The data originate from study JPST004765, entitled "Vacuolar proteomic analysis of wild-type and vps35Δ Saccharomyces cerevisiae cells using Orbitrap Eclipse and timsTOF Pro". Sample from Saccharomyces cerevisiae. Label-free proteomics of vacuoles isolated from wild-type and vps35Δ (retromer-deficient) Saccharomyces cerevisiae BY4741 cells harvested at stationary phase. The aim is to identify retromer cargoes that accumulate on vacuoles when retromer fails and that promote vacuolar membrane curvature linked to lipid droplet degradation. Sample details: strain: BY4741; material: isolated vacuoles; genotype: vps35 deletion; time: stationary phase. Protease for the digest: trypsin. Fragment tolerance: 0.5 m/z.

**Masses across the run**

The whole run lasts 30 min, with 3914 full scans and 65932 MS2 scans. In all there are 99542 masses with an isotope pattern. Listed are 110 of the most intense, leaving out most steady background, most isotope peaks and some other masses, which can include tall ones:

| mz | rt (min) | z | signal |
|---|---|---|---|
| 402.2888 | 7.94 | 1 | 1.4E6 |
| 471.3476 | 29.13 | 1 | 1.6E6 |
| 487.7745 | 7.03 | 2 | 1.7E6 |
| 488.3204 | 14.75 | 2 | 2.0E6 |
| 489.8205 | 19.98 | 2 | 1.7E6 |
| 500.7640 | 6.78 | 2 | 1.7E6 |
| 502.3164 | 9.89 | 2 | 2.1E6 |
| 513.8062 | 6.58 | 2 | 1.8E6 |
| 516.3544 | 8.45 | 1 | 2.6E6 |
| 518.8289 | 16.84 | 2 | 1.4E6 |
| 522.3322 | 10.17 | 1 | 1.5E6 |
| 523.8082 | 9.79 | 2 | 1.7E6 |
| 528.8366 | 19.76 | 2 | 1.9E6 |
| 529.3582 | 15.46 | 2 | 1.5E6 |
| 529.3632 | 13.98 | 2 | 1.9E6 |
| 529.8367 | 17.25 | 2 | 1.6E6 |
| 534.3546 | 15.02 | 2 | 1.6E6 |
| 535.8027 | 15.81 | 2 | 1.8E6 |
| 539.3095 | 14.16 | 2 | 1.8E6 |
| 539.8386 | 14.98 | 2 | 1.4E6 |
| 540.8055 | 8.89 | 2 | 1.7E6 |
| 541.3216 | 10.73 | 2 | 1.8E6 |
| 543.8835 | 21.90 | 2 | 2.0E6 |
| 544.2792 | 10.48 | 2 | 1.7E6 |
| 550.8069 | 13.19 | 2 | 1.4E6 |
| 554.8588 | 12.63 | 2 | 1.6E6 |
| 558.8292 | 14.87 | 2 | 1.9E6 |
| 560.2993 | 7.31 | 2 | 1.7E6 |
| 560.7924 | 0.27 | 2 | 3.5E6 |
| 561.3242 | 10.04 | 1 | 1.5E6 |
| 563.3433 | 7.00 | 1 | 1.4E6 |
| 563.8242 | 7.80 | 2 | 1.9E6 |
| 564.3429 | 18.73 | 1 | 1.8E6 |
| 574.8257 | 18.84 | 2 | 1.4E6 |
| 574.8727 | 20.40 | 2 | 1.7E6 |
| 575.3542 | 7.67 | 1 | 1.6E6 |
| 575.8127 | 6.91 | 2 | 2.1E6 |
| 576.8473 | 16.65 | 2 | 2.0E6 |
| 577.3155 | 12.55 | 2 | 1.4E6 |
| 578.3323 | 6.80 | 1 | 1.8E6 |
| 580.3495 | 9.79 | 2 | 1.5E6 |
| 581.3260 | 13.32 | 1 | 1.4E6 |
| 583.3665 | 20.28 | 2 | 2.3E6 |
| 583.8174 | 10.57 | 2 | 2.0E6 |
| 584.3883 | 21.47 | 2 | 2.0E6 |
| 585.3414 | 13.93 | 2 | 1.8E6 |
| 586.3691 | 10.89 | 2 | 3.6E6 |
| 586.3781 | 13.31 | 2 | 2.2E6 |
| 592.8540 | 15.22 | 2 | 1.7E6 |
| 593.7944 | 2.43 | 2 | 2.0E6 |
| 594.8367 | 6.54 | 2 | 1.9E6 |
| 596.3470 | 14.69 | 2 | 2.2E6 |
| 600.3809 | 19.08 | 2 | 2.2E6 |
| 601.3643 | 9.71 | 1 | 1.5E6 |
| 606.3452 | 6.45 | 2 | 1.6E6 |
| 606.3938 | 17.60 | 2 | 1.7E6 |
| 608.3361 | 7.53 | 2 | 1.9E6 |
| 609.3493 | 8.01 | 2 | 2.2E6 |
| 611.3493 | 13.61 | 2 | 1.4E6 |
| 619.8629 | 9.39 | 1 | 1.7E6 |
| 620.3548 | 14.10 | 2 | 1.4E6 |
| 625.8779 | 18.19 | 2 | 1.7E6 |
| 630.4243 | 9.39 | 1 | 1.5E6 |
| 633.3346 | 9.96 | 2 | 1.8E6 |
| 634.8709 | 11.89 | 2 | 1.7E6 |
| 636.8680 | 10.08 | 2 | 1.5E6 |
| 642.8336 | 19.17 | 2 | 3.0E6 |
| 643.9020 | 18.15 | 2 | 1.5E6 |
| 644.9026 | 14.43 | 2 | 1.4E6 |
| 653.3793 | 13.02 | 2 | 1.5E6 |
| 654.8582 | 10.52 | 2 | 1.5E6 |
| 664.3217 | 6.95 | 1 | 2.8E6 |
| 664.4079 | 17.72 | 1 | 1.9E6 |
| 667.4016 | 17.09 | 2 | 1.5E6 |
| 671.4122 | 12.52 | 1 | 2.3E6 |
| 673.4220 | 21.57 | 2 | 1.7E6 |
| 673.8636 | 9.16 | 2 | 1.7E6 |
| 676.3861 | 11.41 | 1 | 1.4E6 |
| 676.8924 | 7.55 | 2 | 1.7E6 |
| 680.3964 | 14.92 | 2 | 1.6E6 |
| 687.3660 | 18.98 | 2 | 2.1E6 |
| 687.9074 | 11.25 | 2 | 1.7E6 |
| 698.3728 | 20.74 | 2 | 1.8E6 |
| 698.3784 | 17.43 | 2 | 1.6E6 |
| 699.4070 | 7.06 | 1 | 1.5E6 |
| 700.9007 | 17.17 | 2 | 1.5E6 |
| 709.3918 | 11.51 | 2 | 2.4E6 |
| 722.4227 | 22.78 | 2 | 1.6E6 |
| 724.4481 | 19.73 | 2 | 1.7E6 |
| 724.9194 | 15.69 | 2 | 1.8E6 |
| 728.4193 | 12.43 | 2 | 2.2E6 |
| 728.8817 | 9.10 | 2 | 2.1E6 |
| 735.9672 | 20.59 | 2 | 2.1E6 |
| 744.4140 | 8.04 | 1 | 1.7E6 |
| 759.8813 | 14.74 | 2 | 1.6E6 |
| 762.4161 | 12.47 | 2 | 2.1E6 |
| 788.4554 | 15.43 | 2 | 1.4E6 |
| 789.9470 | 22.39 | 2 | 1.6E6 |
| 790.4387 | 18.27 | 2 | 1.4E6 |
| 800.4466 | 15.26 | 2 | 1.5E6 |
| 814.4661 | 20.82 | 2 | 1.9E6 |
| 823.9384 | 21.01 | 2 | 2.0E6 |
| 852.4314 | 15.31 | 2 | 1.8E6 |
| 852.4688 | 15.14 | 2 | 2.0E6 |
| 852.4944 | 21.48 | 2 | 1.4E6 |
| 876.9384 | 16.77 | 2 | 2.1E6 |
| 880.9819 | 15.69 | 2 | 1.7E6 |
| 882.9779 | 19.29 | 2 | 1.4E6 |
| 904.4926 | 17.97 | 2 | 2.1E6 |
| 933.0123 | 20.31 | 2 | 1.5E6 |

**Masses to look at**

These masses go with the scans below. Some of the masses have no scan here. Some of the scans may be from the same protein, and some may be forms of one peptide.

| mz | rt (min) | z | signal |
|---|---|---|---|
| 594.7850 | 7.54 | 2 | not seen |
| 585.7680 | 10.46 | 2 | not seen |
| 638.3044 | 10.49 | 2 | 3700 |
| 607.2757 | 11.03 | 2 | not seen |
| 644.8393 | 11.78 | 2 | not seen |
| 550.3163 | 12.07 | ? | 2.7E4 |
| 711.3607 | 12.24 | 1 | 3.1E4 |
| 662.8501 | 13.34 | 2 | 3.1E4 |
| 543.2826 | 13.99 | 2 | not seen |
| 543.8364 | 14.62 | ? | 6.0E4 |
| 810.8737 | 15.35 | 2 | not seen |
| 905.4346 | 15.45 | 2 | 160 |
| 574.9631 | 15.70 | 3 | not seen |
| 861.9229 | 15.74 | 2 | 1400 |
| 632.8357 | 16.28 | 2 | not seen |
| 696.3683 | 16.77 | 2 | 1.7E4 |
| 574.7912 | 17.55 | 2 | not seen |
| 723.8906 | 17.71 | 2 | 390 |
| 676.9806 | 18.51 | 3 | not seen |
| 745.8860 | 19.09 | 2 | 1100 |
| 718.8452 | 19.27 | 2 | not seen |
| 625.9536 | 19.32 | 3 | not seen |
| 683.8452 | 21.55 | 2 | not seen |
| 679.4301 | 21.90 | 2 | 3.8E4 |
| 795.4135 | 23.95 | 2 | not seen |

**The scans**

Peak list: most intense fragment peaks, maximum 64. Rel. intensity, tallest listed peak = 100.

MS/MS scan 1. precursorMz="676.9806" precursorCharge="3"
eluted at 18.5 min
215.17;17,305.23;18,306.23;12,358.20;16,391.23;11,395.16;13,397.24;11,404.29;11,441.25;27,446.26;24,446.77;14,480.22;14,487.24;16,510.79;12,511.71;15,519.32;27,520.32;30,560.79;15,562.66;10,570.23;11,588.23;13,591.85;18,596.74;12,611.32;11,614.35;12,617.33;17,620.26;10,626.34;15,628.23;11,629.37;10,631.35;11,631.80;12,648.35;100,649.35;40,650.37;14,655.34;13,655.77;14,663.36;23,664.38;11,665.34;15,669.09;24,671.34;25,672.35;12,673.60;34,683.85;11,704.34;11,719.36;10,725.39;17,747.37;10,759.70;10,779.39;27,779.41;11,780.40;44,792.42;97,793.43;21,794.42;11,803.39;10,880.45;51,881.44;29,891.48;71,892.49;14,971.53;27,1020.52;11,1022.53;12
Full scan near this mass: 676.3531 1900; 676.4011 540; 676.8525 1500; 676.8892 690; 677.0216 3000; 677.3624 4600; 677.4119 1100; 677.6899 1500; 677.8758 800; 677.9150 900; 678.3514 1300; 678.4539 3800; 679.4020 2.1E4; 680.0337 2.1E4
Suggested sequence: KLEYEEVEETMEDVTGK, 0.99
Source protein: Chromatin structure-remodeling complex subunit RSC2 (RSC2, Q06488)
Annotation:
ion	m/z
y3	305.23
y4	404.29
b7(2+)	446.26
b8(2+)	510.79
y5	519.32
y6-17	631.35
y6	648.35
y6 isotope	649.35
b5	663.36
b5 isotope	664.38
p-18(3+)	671.34
y12(2+)	683.85
y7	779.39
b6	792.42
b6 isotope	793.43
y8	880.45
y8 isotope	881.44
b7	891.48
b7 isotope	892.49
b8	1020.52

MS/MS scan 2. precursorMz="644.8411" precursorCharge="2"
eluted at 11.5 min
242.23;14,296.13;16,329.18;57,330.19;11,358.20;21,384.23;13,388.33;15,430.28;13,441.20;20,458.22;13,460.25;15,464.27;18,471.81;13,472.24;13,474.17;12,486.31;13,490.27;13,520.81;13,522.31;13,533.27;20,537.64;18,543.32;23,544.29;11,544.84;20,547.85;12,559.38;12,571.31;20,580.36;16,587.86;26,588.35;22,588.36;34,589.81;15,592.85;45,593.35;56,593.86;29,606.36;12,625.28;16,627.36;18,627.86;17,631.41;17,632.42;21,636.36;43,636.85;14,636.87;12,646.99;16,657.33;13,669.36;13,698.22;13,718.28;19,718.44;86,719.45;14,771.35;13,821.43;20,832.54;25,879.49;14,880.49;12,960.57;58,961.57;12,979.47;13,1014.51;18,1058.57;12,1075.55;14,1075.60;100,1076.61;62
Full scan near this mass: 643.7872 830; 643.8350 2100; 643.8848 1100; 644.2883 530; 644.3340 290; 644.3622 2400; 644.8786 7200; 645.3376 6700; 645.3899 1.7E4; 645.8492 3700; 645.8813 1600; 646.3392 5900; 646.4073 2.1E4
Suggested sequence: NVDELSNELKK, 0.99
Source protein: Reticulon-like protein 1 (RTN1, Q04947)
Annotation:
ion	m/z
b3	329.18
y3	388.33
a4	430.28
b4-17	441.20
b4	458.22
b5	571.31
y10(2+)	587.86
y5	631.41
y6	718.44
y6 isotope	719.45
y8	960.57
y8 isotope	961.57
b9	1014.51
y9-17	1058.57
y9	1075.60
y9 isotope	1076.61

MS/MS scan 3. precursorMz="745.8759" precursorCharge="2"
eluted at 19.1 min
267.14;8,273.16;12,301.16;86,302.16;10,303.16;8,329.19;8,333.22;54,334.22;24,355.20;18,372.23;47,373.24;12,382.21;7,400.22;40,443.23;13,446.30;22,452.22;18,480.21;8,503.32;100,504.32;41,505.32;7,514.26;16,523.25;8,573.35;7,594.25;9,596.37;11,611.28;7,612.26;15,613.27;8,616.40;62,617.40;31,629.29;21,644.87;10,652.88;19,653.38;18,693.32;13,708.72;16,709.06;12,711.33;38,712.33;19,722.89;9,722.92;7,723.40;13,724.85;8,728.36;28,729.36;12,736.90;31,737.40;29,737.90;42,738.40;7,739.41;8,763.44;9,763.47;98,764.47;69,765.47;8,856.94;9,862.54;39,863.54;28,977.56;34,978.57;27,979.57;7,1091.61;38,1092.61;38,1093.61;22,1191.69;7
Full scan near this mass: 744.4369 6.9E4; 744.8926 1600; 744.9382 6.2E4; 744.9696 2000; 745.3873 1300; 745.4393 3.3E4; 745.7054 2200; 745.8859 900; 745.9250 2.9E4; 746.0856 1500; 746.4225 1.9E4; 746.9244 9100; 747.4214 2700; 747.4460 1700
Suggested sequence: GENVNDVFLGIGEK, 0.99
Source protein: Vacuolar protein sorting-associated protein 21 (VPS21, P36017)
Annotation:
ion	m/z
a3	273.16
b3	301.16
y3	333.22
a4	372.23
b4-18	382.21
b4	400.22
y4	446.30
y5	503.32
y5 isotope	504.32
b5	514.26
b6-18	611.28
b6-17	612.26
y6	616.40
y6 isotope	617.40
b6	629.29
y12(2+)	652.88
b7-17	711.33
b7-17 isotope	712.33
b7	728.36
b7 isotope	729.36
p-18(2+)	736.90
y7	763.47
y8	862.54
y9	977.56
y9 isotope	978.57
y10	1091.61

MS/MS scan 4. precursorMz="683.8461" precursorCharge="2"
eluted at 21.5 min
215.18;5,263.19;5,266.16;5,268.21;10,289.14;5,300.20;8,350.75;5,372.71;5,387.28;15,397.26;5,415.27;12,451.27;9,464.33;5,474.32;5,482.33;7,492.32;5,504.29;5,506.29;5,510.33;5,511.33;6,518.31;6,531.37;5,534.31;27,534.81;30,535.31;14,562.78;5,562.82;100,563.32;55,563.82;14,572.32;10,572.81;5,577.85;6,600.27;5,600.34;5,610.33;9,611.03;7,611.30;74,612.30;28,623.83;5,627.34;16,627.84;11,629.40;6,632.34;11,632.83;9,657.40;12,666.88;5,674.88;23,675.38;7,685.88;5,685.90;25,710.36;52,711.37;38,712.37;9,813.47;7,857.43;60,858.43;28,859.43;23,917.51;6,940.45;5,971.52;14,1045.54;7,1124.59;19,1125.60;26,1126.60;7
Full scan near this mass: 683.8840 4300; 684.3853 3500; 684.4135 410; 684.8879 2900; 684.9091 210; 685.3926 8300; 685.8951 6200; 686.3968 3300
Suggested sequence: LEGPLFVC(+57.02)EFR, 0.99
Source protein: Chromatin structure-remodeling complex subunit RSC2 (RSC2, Q06488)
Annotation:
ion	m/z
a2	215.18
b3	300.20
b4	397.26
y3	451.27
a5	482.33
b5-18	492.32
b5	510.33
y8(2+)	534.31
y9(2+)	562.82
y4	611.30
y4 isotope	612.30
y10(2+)	627.34
a6	629.40
b6	657.40
p-18(2+)	674.88
y5	710.36
y6	857.43
y6 isotope	858.43
b9	1045.54
y9	1124.59

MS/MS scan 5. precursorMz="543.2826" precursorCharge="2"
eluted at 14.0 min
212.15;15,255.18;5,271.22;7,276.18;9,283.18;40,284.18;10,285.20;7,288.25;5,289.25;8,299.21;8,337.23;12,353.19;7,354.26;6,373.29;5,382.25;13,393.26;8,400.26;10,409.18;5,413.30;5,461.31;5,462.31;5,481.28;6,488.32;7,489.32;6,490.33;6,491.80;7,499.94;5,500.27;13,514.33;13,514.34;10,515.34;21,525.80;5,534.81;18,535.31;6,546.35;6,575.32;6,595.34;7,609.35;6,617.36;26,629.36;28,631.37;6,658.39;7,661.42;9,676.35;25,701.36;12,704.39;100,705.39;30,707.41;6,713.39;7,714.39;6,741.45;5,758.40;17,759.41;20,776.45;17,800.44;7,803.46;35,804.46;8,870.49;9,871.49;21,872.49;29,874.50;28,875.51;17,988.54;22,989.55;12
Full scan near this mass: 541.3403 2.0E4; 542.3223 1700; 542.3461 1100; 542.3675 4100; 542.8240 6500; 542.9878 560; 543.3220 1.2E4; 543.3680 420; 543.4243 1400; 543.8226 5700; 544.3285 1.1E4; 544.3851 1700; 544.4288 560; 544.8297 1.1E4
Suggested sequence: PNAVSEAELR, 0.99
Source protein: Small COPII coat GTPase SAR1 (SAR1, P20606)
Annotation:
ion	m/z
b2	212.15
a3	255.18
y2-17	271.22
b3	283.18
y2	288.25
b4	382.25
y3-17	400.26
y4	488.32
y5	617.36
y6	704.39
y6 isotope	705.39
y7	803.46
y7 isotope	804.46
y8	874.50
y8 isotope	875.51
y9	988.54
y9 isotope	989.55

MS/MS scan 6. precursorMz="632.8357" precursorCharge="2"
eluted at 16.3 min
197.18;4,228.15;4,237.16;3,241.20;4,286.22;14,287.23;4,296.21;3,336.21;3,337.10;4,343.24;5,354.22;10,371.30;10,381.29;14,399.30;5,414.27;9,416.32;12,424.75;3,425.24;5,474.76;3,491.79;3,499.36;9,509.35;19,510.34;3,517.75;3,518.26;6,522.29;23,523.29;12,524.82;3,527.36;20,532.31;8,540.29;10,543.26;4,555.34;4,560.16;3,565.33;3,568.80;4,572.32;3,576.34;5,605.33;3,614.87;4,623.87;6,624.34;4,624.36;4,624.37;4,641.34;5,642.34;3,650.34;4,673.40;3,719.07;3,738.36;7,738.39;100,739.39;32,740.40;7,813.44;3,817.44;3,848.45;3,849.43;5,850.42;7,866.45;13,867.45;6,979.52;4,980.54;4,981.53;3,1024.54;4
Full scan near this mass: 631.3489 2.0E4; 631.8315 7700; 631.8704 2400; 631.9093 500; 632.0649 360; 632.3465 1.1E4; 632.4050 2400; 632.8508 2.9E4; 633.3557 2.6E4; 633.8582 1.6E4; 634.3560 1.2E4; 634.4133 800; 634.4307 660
Suggested sequence: LATLQPTWHPT, 0.99
Source protein: Small COPII coat GTPase SAR1 (SAR1, P20606)
Annotation:
ion	m/z
b3	286.22
y3-18	336.21
y3	354.22
a4	371.30
b4-18	381.29
b4	399.30
a5	499.36
b5-18	509.35
y4-18	522.29
b5	527.36
y4	540.29
y10(2+)	576.34
p-18(2+)	623.87
b6	624.36
y5	641.34
y6	738.39
y6 isotope	739.39
y7-18	848.45
y7-17	849.43
y7	866.45
y7 isotope	867.45
y8	979.52

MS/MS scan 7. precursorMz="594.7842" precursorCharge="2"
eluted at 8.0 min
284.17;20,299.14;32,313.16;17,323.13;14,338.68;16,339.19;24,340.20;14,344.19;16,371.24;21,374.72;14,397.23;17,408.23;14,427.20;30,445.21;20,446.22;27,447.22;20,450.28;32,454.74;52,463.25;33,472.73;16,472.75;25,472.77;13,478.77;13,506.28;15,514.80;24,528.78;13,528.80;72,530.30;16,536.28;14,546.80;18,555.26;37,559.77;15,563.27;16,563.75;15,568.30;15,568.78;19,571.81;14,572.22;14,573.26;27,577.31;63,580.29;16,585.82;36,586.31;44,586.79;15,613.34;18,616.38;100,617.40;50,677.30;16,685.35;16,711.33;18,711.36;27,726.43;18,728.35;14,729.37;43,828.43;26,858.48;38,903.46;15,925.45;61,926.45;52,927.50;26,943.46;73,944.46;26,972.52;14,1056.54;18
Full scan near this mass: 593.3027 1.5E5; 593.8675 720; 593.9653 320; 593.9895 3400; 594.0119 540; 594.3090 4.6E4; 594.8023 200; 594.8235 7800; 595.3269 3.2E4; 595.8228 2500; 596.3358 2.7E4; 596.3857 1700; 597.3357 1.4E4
Suggested sequence: ESNNQRVDLN, 0.99
Source protein: Vacuolar protein sorting-associated protein 21 (VPS21, P36017)
Annotation:
ion	m/z
b3-18	313.16
y3-17	344.19
b4-18	427.20
b4	445.21
b9(2+)	528.80
y9(2+)	530.30
b5-18	555.26
b5	573.26
p-18(2+)	585.82
y5	616.38
y5 isotope	617.40
b6-18	711.36
y6-18	726.43
b6	729.37
b7	828.43
y7	858.48
b8-18	925.45
b8	943.46
b8 isotope	944.46
y8	972.52
b9	1056.54

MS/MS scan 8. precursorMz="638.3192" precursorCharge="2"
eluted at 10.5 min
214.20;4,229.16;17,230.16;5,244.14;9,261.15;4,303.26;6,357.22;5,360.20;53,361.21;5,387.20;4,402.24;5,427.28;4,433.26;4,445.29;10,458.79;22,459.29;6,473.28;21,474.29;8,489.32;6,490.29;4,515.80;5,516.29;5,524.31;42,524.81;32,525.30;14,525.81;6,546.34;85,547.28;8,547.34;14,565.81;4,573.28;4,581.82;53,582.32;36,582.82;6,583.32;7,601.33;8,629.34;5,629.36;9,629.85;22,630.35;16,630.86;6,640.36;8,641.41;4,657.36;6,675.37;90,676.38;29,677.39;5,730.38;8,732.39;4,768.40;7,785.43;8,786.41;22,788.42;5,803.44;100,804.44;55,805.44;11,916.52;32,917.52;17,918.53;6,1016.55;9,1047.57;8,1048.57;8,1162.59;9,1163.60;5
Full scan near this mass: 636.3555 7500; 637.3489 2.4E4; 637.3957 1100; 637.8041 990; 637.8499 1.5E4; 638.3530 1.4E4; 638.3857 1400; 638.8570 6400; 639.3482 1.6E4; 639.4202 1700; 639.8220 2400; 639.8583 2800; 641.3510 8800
Suggested sequence: IDMLQEGGERK, 0.99
Source protein: Vacuolar protein sorting-associated protein 21 (VPS21, P36017)
Annotation:
ion	m/z
b2	229.16
y2	303.26
b3	360.20
b3 isotope	361.21
y7(2+)	402.24
a4	445.29
y8(2+)	458.79
b4	473.28
b4 isotope	474.29
y4	489.32
y9(2+)	524.31
y5	546.34
y5 isotope	547.28
y10(2+)	581.82
b5	601.33
p-18(2+)	629.36
y6-18	657.36
y6	675.37
y6 isotope	676.38
b6	730.38
y7-18	785.43
y7-17	786.41
y7	803.44
y7 isotope	804.44
y8	916.52
y8 isotope	917.52
y9	1047.57
y10	1162.59
y10 isotope	1163.60

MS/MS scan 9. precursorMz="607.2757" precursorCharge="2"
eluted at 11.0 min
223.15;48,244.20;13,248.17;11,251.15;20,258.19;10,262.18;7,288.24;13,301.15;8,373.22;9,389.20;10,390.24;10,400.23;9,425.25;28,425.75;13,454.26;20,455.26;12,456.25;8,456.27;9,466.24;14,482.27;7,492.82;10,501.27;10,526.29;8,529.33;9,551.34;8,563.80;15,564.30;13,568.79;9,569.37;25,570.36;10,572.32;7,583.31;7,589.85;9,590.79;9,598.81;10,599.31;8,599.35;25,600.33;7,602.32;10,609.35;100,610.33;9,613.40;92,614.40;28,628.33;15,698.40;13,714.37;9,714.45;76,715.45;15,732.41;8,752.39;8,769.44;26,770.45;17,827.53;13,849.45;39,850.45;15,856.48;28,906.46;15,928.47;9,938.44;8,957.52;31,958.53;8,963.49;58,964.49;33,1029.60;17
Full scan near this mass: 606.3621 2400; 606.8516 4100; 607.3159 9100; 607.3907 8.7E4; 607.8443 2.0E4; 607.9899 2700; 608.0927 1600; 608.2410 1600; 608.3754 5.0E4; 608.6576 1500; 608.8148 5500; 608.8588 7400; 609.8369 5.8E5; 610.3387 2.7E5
Suggested sequence: SYGGPFTNNEK, 0.99
Source protein: Putative zinc metalloproteinase YIL108W (YIL108W, P40483)
Annotation:
ion	m/z
a2	223.15
b2	251.15
y2-18	258.19
y3-17	373.22
y3	390.24
y7(2+)	425.25
y9(2+)	482.27
y10(2+)	563.80
b6	609.35
b6 isotope	610.33
y6	752.39
y7	849.45
y7 isotope	850.45
y8	906.46
b9	938.44
y9	963.49
y9 isotope	964.49

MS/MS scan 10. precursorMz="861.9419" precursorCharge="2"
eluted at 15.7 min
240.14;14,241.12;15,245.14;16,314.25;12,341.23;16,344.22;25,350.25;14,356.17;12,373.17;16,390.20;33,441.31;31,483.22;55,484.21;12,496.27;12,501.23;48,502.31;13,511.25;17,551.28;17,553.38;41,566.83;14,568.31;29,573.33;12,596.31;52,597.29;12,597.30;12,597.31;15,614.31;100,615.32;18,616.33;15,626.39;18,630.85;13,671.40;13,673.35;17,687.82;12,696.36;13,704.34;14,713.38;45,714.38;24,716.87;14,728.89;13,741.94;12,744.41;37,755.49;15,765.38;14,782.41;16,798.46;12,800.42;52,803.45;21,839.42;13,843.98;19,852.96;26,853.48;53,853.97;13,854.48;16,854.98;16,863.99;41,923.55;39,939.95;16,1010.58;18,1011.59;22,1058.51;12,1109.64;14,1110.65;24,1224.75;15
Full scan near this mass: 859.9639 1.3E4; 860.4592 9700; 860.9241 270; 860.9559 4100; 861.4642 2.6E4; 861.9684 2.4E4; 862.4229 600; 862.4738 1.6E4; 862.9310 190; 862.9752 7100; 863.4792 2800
Suggested sequence: ENEQIVSPC(+57.02)LIVHGK, 0.99
Source protein: Putative zinc metalloproteinase YIL108W (YIL108W, P40483)
Annotation:
ion	m/z
y3	341.23
b3-17	356.17
b3	373.17
b4-18	483.22
b4	501.23
b4 isotope	502.31
y5	553.38
b5-18	596.31
b5	614.31
b5 isotope	615.32
b6-17	696.36
b6	713.38
b6 isotope	714.38
b7-18	782.41
b7	800.42
p-18(2+)	852.96
y8	923.55
y9	1010.58
y10	1109.64

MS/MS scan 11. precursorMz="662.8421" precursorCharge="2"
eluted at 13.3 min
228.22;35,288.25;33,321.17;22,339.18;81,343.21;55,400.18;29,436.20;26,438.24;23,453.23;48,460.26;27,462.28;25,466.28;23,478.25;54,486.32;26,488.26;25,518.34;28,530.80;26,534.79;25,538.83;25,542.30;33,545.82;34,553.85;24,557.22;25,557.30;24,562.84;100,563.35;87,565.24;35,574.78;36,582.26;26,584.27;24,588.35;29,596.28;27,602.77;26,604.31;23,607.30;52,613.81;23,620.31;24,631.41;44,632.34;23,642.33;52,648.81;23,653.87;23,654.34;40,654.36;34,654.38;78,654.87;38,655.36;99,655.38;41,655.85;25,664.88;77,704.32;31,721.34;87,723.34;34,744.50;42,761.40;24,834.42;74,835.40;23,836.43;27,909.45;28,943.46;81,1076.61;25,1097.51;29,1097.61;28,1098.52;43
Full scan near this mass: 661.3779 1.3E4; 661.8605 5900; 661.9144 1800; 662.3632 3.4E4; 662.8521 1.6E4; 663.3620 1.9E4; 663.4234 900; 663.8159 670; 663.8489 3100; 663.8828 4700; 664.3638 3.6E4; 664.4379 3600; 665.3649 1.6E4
Suggested sequence: no reliable match

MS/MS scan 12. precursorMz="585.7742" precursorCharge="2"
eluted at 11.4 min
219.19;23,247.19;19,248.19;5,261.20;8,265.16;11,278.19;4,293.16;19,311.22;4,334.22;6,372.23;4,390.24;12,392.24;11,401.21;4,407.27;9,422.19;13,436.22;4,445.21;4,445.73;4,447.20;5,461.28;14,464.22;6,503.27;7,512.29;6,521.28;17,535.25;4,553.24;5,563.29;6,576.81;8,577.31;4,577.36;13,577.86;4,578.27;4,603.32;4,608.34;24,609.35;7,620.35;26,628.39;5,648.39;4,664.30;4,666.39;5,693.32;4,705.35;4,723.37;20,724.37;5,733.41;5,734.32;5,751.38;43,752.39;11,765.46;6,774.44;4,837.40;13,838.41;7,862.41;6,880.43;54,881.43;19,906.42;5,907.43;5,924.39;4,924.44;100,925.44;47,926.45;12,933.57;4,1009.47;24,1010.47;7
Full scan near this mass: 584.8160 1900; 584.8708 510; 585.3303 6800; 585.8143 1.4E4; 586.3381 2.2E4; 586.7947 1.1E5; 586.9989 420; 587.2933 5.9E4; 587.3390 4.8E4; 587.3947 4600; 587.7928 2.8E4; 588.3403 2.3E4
Suggested sequence: FVSNDFAENK, 0.99
Source protein: Vacuolar protein sorting-associated protein 21 (VPS21, P36017)
Annotation:
ion	m/z
a2	219.19
b2	247.19
y2	261.20
b3	334.22
y3-18	372.23
y3	390.24
y4	461.28
y9(2+)	512.29
a5	535.25
b5	563.29
p-18(2+)	576.81
y5	608.34
y5 isotope	609.35
b6-17	693.32
y6-18	705.35
y6	723.37
y6 isotope	724.37
y7	837.40
y7 isotope	838.41
y8-18	906.42
y8-17	907.43
y8	924.44
y8 isotope	925.44

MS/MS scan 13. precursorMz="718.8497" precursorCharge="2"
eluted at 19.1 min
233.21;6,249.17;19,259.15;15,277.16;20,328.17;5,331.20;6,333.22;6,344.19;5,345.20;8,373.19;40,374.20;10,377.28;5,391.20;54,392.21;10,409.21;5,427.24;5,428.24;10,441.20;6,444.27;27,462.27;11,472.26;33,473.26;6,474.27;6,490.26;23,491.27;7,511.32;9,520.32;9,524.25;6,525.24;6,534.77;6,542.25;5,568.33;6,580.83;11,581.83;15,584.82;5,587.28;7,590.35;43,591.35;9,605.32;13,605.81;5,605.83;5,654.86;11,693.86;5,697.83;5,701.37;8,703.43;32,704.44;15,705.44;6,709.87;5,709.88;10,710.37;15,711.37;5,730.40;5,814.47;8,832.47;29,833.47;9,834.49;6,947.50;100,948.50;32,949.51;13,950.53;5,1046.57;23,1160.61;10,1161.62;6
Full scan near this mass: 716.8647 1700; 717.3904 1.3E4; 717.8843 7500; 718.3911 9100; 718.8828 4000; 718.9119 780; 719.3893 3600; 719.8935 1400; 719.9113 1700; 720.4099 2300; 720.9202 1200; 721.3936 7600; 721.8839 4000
Suggested sequence: EFNVDELSNELK, 0.99
Source protein: Reticulon-like protein 1 (RTN1, Q04947)
Annotation:
ion	m/z
a2	249.17
b2-18	259.15
b2	277.16
b3-18	373.19
b3	391.20
b3 isotope	392.21
a4	462.27
b4-18	472.26
y8(2+)	474.27
b4	490.26
b4 isotope	491.27
y10(2+)	580.83
b5-18	587.28
y5	590.35
y5 isotope	591.35
b5	605.32
y6	703.43
y6 isotope	704.44
p-18(2+)	709.88
y7-18	814.47
y7	832.47
y7 isotope	833.47
y8	947.50
y8 isotope	948.50
y9	1046.57
y10	1160.61
y10 isotope	1161.62

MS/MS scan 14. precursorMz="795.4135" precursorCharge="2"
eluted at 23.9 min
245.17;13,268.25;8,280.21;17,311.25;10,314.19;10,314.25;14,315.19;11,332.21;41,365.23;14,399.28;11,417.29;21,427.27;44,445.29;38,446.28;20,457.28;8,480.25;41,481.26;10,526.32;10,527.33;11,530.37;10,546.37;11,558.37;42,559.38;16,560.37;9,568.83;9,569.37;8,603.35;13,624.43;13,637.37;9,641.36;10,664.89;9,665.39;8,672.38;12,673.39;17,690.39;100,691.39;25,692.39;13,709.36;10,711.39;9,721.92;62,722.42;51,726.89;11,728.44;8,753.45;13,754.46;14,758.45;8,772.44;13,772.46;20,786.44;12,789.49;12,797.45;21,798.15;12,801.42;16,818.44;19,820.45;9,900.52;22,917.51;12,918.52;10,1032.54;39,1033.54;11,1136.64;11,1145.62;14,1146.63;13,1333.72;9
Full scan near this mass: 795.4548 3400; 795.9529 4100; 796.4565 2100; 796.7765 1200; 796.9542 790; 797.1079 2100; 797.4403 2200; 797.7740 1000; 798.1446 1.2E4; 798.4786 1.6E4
Suggested sequence: FPSLLDVQPLDMSK, 0.99
Source protein: Putative zinc metalloproteinase YIL108W (YIL108W, P40483)
Annotation:
ion	m/z
b2	245.17
b3-18	314.25
b3	332.21
y3	365.23
a4	417.29
b4-18	427.27
b4	445.29
y4	480.25
y4 isotope	481.26
a5	530.37
b5	558.37
b5 isotope	559.38
y6-18	672.38
b6	673.39
y6	690.39
y6 isotope	691.39
y13(2+)	721.92
b7-18	754.46
b7	772.46
p-18(2+)	786.44
y7-17	801.42
y7	818.44
b8	900.52
y8	917.51
y9	1032.54
y9 isotope	1033.54
y10	1145.62
y10 isotope	1146.63

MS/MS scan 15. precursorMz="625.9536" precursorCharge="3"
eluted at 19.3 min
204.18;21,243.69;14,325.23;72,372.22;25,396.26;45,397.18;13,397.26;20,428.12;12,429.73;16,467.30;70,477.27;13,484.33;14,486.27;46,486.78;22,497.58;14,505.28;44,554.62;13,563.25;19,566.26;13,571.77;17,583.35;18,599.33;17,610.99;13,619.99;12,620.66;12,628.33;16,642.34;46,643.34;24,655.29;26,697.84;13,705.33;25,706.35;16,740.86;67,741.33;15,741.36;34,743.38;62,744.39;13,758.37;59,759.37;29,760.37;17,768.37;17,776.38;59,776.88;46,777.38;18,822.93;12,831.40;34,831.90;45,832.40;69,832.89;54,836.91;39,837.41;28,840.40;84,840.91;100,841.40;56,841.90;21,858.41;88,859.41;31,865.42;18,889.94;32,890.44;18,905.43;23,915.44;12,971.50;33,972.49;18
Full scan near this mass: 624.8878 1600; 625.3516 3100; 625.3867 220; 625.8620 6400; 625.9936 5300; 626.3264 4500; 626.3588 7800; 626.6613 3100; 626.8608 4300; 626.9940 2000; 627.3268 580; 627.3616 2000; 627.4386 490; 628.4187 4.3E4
Suggested sequence: PVQAAC(+57.02)MFLDTHWDGK, 0.99
Source protein: Putative zinc metalloproteinase YIL108W (YIL108W, P40483)
Annotation:
ion	m/z
y2	204.18
b3	325.23
y6(2+)	372.22
b4	396.26
b4 isotope	397.18
y7(2+)	429.73
b5	467.30
y8(2+)	486.27
y4	505.28
a6	599.33
p-18(3+)	619.99
y5	642.34
y5 isotope	643.34
y11(2+)	705.33
y12(2+)	740.86
y6	743.38
y6 isotope	744.39
b7	758.37
b7 isotope	759.37
y13(2+)	776.38
b14(2+)	836.91
y14(2+)	840.40
y7	858.41
y7 isotope	859.41
b15(2+)	865.42
y15(2+)	889.94
b8	905.43
y8	971.50
y8 isotope	972.49

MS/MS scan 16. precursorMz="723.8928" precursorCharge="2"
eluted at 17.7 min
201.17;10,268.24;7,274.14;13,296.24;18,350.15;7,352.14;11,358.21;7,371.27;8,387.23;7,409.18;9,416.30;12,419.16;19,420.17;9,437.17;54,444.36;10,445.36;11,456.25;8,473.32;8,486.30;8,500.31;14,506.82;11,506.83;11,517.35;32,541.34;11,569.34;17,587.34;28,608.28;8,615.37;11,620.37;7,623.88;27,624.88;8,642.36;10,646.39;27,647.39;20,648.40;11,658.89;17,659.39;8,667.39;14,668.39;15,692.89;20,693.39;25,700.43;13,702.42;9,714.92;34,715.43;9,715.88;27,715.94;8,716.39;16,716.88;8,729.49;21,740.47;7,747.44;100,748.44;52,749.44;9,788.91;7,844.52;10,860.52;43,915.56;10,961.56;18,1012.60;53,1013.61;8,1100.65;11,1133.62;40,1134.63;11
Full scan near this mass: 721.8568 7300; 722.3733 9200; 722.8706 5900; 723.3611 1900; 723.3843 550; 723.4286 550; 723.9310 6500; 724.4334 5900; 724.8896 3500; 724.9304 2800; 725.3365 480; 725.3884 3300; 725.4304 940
Suggested sequence: LSIGDTLTETQIR, 0.99
Source protein: Vacuolar protein sorting-associated protein 28 (VPS28, Q02767)
Annotation:
ion	m/z
b2	201.17
b3-18	296.24
b4	371.27
y3	416.30
b5	486.30
y4-17	500.31
y4	517.35
b6-18	569.34
b6	587.34
y11(2+)	623.88
y5	646.39
y12(2+)	667.39
b7	700.43
p-18(2+)	714.92
y6	747.44
y6 isotope	748.44
y7	860.52
y8	961.56
y10	1133.62
y10 isotope	1134.63

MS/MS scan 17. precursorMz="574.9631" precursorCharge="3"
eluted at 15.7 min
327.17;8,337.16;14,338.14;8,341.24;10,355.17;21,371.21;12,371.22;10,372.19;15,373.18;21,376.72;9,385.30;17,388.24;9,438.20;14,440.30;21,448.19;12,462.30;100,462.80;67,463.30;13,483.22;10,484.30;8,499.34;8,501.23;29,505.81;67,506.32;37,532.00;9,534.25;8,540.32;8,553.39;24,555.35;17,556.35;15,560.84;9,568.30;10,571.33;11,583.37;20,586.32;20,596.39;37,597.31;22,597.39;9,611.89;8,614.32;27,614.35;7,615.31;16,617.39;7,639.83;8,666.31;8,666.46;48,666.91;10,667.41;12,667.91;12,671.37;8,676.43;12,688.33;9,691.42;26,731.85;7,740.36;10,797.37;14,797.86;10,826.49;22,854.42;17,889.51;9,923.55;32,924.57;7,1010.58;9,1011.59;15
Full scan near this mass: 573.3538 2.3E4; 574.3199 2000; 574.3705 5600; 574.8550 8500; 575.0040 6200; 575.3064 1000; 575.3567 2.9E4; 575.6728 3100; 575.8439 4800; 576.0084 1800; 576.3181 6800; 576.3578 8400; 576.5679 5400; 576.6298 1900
Same neutral mass as scan 10, at another charge and at about the same time. Recurring here: scan 10's b3, b4, b5, y3, y5, y8 and y9.
Suggested sequence: ENEQIVSPC(+57.02)LIVHGK, 0.99
Source protein: Putative zinc metalloproteinase YIL108W (YIL108W, P40483)
Annotation:
ion	m/z
y3	341.24
b3-18	355.17
b3	373.18
y4	440.30
y8(2+)	462.30
b4-18	483.22
b4	501.23
y9(2+)	505.81
y5	553.39
y10(2+)	555.35
b5-18	596.39
y11(2+)	611.89
b5	614.32
y6	666.46
y13(2+)	740.36
y14(2+)	797.37
y7	826.49
y8	923.55
y8 isotope	924.57
y9	1010.58

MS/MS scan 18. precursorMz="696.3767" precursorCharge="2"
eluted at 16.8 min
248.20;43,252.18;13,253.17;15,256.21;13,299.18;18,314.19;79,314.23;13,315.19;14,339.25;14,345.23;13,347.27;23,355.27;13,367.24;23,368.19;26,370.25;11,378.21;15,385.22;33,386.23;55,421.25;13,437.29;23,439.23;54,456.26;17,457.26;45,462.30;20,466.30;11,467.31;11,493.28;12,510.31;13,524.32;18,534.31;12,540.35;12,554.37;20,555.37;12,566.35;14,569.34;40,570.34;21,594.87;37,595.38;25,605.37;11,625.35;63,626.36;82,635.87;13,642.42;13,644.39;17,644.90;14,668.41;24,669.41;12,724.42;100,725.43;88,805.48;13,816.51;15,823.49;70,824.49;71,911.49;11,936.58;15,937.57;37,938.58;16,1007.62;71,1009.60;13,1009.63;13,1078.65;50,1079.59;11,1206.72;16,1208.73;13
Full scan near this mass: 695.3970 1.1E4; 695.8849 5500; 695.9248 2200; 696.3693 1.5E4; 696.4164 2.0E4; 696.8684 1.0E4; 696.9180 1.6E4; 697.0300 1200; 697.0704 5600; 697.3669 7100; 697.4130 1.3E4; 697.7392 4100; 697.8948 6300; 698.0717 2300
Suggested sequence: NAQAALVVYDVTK, 0.99
Source protein: Vacuolar protein sorting-associated protein 21 (VPS21, P36017)
Annotation:
ion	m/z
y2	248.20
b3	314.19
y3	347.27
b4-18	367.24
b4-17	368.19
b4	385.22
b5-17	439.23
b5	456.26
y4	462.30
b6	569.34
y5	625.35
b7	668.41
b7 isotope	669.41
y6	724.42
y7-18	805.48
y7	823.49
y8	936.58
y9	1007.62
y10	1078.65
y10 isotope	1079.59
y11	1206.72

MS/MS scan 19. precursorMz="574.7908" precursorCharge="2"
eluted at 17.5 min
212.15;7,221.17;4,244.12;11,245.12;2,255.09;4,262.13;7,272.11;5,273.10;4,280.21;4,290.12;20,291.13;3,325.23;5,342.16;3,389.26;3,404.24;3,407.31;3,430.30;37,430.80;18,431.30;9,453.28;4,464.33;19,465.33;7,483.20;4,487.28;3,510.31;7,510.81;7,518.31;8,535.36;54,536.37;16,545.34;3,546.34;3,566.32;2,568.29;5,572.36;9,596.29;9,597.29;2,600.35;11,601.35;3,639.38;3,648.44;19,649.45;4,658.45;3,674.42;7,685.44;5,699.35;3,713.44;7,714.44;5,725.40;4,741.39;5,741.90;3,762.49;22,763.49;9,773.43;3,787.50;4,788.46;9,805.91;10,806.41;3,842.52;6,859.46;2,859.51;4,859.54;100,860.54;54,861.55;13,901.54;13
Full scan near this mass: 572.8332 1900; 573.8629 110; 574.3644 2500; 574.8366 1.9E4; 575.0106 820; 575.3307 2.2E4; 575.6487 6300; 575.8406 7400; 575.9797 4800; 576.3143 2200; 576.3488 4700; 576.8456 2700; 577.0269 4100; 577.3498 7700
Suggested sequence: EC(+57.02)PNIAGFIK, 0.99
Source protein: Reticulon-like protein 1 (RTN1, Q04947)
Annotation:
ion	m/z
a2	262.13
b2-18	272.11
b2	290.12
y3-18	389.26
y3	407.31
y8(2+)	430.30
y4	464.33
y4 isotope	465.33
b4-18	483.20
y9(2+)	510.31
y5-17	518.31
y5	535.36
y5 isotope	536.37
b5-18	596.29
y6	648.44
y6 isotope	649.45
b6	685.44
b7-17	725.40
y7	762.49
y7 isotope	763.49
y8-17	842.52
y8	859.54
y8 isotope	860.54

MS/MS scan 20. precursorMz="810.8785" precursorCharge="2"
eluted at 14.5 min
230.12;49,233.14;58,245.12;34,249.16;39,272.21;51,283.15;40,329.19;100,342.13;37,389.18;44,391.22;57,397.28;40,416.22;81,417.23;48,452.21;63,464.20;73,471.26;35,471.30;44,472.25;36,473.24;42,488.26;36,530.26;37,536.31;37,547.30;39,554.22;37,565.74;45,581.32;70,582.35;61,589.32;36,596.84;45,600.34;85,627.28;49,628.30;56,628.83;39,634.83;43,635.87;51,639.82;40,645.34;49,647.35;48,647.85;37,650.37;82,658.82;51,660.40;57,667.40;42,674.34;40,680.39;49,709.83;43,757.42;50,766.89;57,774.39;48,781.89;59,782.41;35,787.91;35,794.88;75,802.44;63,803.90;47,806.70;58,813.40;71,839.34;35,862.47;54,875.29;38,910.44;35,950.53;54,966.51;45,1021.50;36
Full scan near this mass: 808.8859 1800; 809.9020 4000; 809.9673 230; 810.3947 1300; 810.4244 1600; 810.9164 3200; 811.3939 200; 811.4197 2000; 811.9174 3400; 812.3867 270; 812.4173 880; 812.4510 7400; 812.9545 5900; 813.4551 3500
Suggested sequence: NDVSAIC(+57.02)SNLGVDEK, 0.99
Source protein: Myosin-1 (MYO1, P08964)
Annotation:
ion	m/z
b2	230.12
b3	329.19
y3	391.22
b4	416.22
y5	547.30
b6	600.34
y6	660.40
y7	774.39
y9	1021.50

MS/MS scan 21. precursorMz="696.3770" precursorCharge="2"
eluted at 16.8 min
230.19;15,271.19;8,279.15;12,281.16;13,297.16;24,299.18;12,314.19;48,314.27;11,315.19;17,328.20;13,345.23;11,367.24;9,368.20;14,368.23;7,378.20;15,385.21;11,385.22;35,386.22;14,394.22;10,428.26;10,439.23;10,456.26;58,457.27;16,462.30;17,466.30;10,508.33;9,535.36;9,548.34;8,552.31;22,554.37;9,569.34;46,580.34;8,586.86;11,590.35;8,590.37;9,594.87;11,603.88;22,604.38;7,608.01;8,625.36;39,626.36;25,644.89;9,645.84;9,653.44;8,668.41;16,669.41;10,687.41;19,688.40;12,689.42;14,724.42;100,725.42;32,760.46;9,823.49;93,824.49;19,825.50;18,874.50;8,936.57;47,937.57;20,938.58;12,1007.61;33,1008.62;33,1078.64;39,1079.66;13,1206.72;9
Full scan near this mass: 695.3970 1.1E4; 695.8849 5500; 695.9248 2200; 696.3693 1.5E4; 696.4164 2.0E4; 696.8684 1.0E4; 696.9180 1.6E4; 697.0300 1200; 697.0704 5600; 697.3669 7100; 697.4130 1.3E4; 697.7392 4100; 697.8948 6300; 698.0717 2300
Same precursor as scan 18 and at about the same time. Shared peaks include scan 18's y4, y5, y6, y7, y8, y9, y10 and y11.
Suggested sequence: NAQAALVVYDVTK, 0.99
Source protein: Vacuolar protein sorting-associated protein 21 (VPS21, P36017)
Annotation:
ion	m/z
y2-18	230.19
b3-17	297.16
b3	314.19
b4-18	367.24
b4-17	368.20
b4	385.22
a5	428.26
b5-17	439.23
b5	456.26
b5 isotope	457.27
y4	462.30
b6-17	552.31
b6	569.34
y11(2+)	603.88
y5	625.36
b7	668.41
p-18(2+)	687.41
y6	724.42
y6 isotope	725.42
y7	823.49
y7 isotope	824.49
y8	936.57
y8 isotope	937.57
y9	1007.61
y10	1078.64
y10 isotope	1079.66
y11	1206.72

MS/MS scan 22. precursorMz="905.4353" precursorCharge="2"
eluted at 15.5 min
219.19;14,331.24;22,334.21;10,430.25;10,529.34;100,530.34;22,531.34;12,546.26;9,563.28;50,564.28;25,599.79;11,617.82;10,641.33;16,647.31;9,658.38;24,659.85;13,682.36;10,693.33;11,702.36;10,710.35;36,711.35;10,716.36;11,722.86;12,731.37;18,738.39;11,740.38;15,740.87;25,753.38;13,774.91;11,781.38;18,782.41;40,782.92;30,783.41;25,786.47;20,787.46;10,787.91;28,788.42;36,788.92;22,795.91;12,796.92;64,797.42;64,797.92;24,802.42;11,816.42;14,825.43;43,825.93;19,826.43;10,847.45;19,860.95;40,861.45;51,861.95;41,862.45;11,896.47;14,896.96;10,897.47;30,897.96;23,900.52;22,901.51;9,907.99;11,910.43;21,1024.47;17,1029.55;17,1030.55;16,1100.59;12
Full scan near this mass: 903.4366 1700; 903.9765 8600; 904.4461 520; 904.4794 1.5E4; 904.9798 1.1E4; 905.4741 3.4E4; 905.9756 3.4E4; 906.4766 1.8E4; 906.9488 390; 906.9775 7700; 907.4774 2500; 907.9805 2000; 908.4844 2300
Relative to scan 12, the neutral mass is about 639.32 Da heavier. The peaks in common include that scan's b3 and b5. Moved by the same mass: that scan's y2 to 900.52 (y9 here), y3 to 1029.55 (y10 here), y4 to 1100.59 (y11 here).
Suggested sequence: FVSNDFAENKEPTIGAA, 0.99
Source protein: Vacuolar protein sorting-associated protein 21 (VPS21, P36017)
Annotation:
ion	m/z
a2	219.19
y4	331.24
b3	334.21
b4-18	430.25
y6	529.34
y6 isotope	530.34
b5-17	546.26
b5	563.28
b11(2+) or y7-17	641.33
y7	658.38
a6	682.36
b6-17	693.33
b6	710.35
b6 isotope	711.35
a7	753.38
b7	781.38
y15(2+)	782.41
y8	786.47
y8 isotope	787.46
b14(2+)	796.92
b15(2+)	825.43
b16(2+)	860.95
p-18(2+)	896.47
y9	900.52
y9 isotope	901.51
b8	910.43
b9	1024.47
y10	1029.55
y11	1100.59

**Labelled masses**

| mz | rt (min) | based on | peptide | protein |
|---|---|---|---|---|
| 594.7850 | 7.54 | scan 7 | ESNNQRVDLN | VPS21 |
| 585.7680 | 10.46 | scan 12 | FVSNDFAENK | VPS21 |
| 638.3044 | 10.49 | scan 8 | IDMLQEGGERK | VPS21 |
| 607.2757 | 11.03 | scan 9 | SYGGPFTNNEK | YIL108W |
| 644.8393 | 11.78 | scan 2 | NVDELSNELKK | RTN1 |
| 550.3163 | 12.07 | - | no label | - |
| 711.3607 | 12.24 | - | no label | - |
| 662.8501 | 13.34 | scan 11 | no label | - |
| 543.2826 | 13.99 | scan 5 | PNAVSEAELR | SAR1 |
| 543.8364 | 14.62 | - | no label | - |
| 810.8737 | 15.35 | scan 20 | NDVSAIC(+57.02)SNLGVDEK | MYO1 |
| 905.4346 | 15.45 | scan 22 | FVSNDFAENKEPTIGAA | VPS21 |
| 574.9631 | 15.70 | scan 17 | ENEQIVSPC(+57.02)LIVHGK | YIL108W |
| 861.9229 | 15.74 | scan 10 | ENEQIVSPC(+57.02)LIVHGK | YIL108W |
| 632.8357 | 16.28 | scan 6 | LATLQPTWHPT | SAR1 |
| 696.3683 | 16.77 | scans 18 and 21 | NAQAALVVYDVTK | VPS21 |
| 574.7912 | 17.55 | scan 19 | EC(+57.02)PNIAGFIK | RTN1 |
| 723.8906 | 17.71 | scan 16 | LSIGDTLTETQIR | VPS28 |
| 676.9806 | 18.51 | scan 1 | KLEYEEVEETMEDVTGK | RSC2 |
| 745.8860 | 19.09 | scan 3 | GENVNDVFLGIGEK | VPS21 |
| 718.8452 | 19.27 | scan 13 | EFNVDELSNELK | RTN1 |
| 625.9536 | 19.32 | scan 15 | PVQAAC(+57.02)MFLDTHWDGK | YIL108W |
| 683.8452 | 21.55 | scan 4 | LEGPLFVC(+57.02)EFR | RSC2 |
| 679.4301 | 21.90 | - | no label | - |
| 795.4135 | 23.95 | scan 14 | FPSLLDVQPLDMSK | YIL108W |

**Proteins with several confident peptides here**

- Scans 1 and 4: 2 peptides of Chromatin structure-remodeling complex subunit RSC2 (RSC2, Q06488). These scans cover residues 504-514 and 826-842 of its 889 residues.
- Scans 2, 13 and 19: 3 peptides of Reticulon-like protein 1 (RTN1, Q04947). These scans cover residues 89-98 and 269-281 of its 295 residues.
- Scans 3, 7, 8, 12, 18, 21 and 22: 6 peptides of Vacuolar protein sorting-associated protein 21 (VPS21, P36017). These scans cover residues 27-43, 79-91, 122-132, 157-170 and 187-196 of its 210 residues.
- Scans 5 and 6: 2 peptides of Small COPII coat GTPase SAR1 (SAR1, P20606). These scans cover residues 48-58 and 137-146 of its 190 residues.
- Scans 9, 10, 14, 15 and 17: 4 peptides of Putative zinc metalloproteinase YIL108W (YIL108W, P40483). These scans cover residues 14-28, 219-245 and 500-513 of its 696 residues.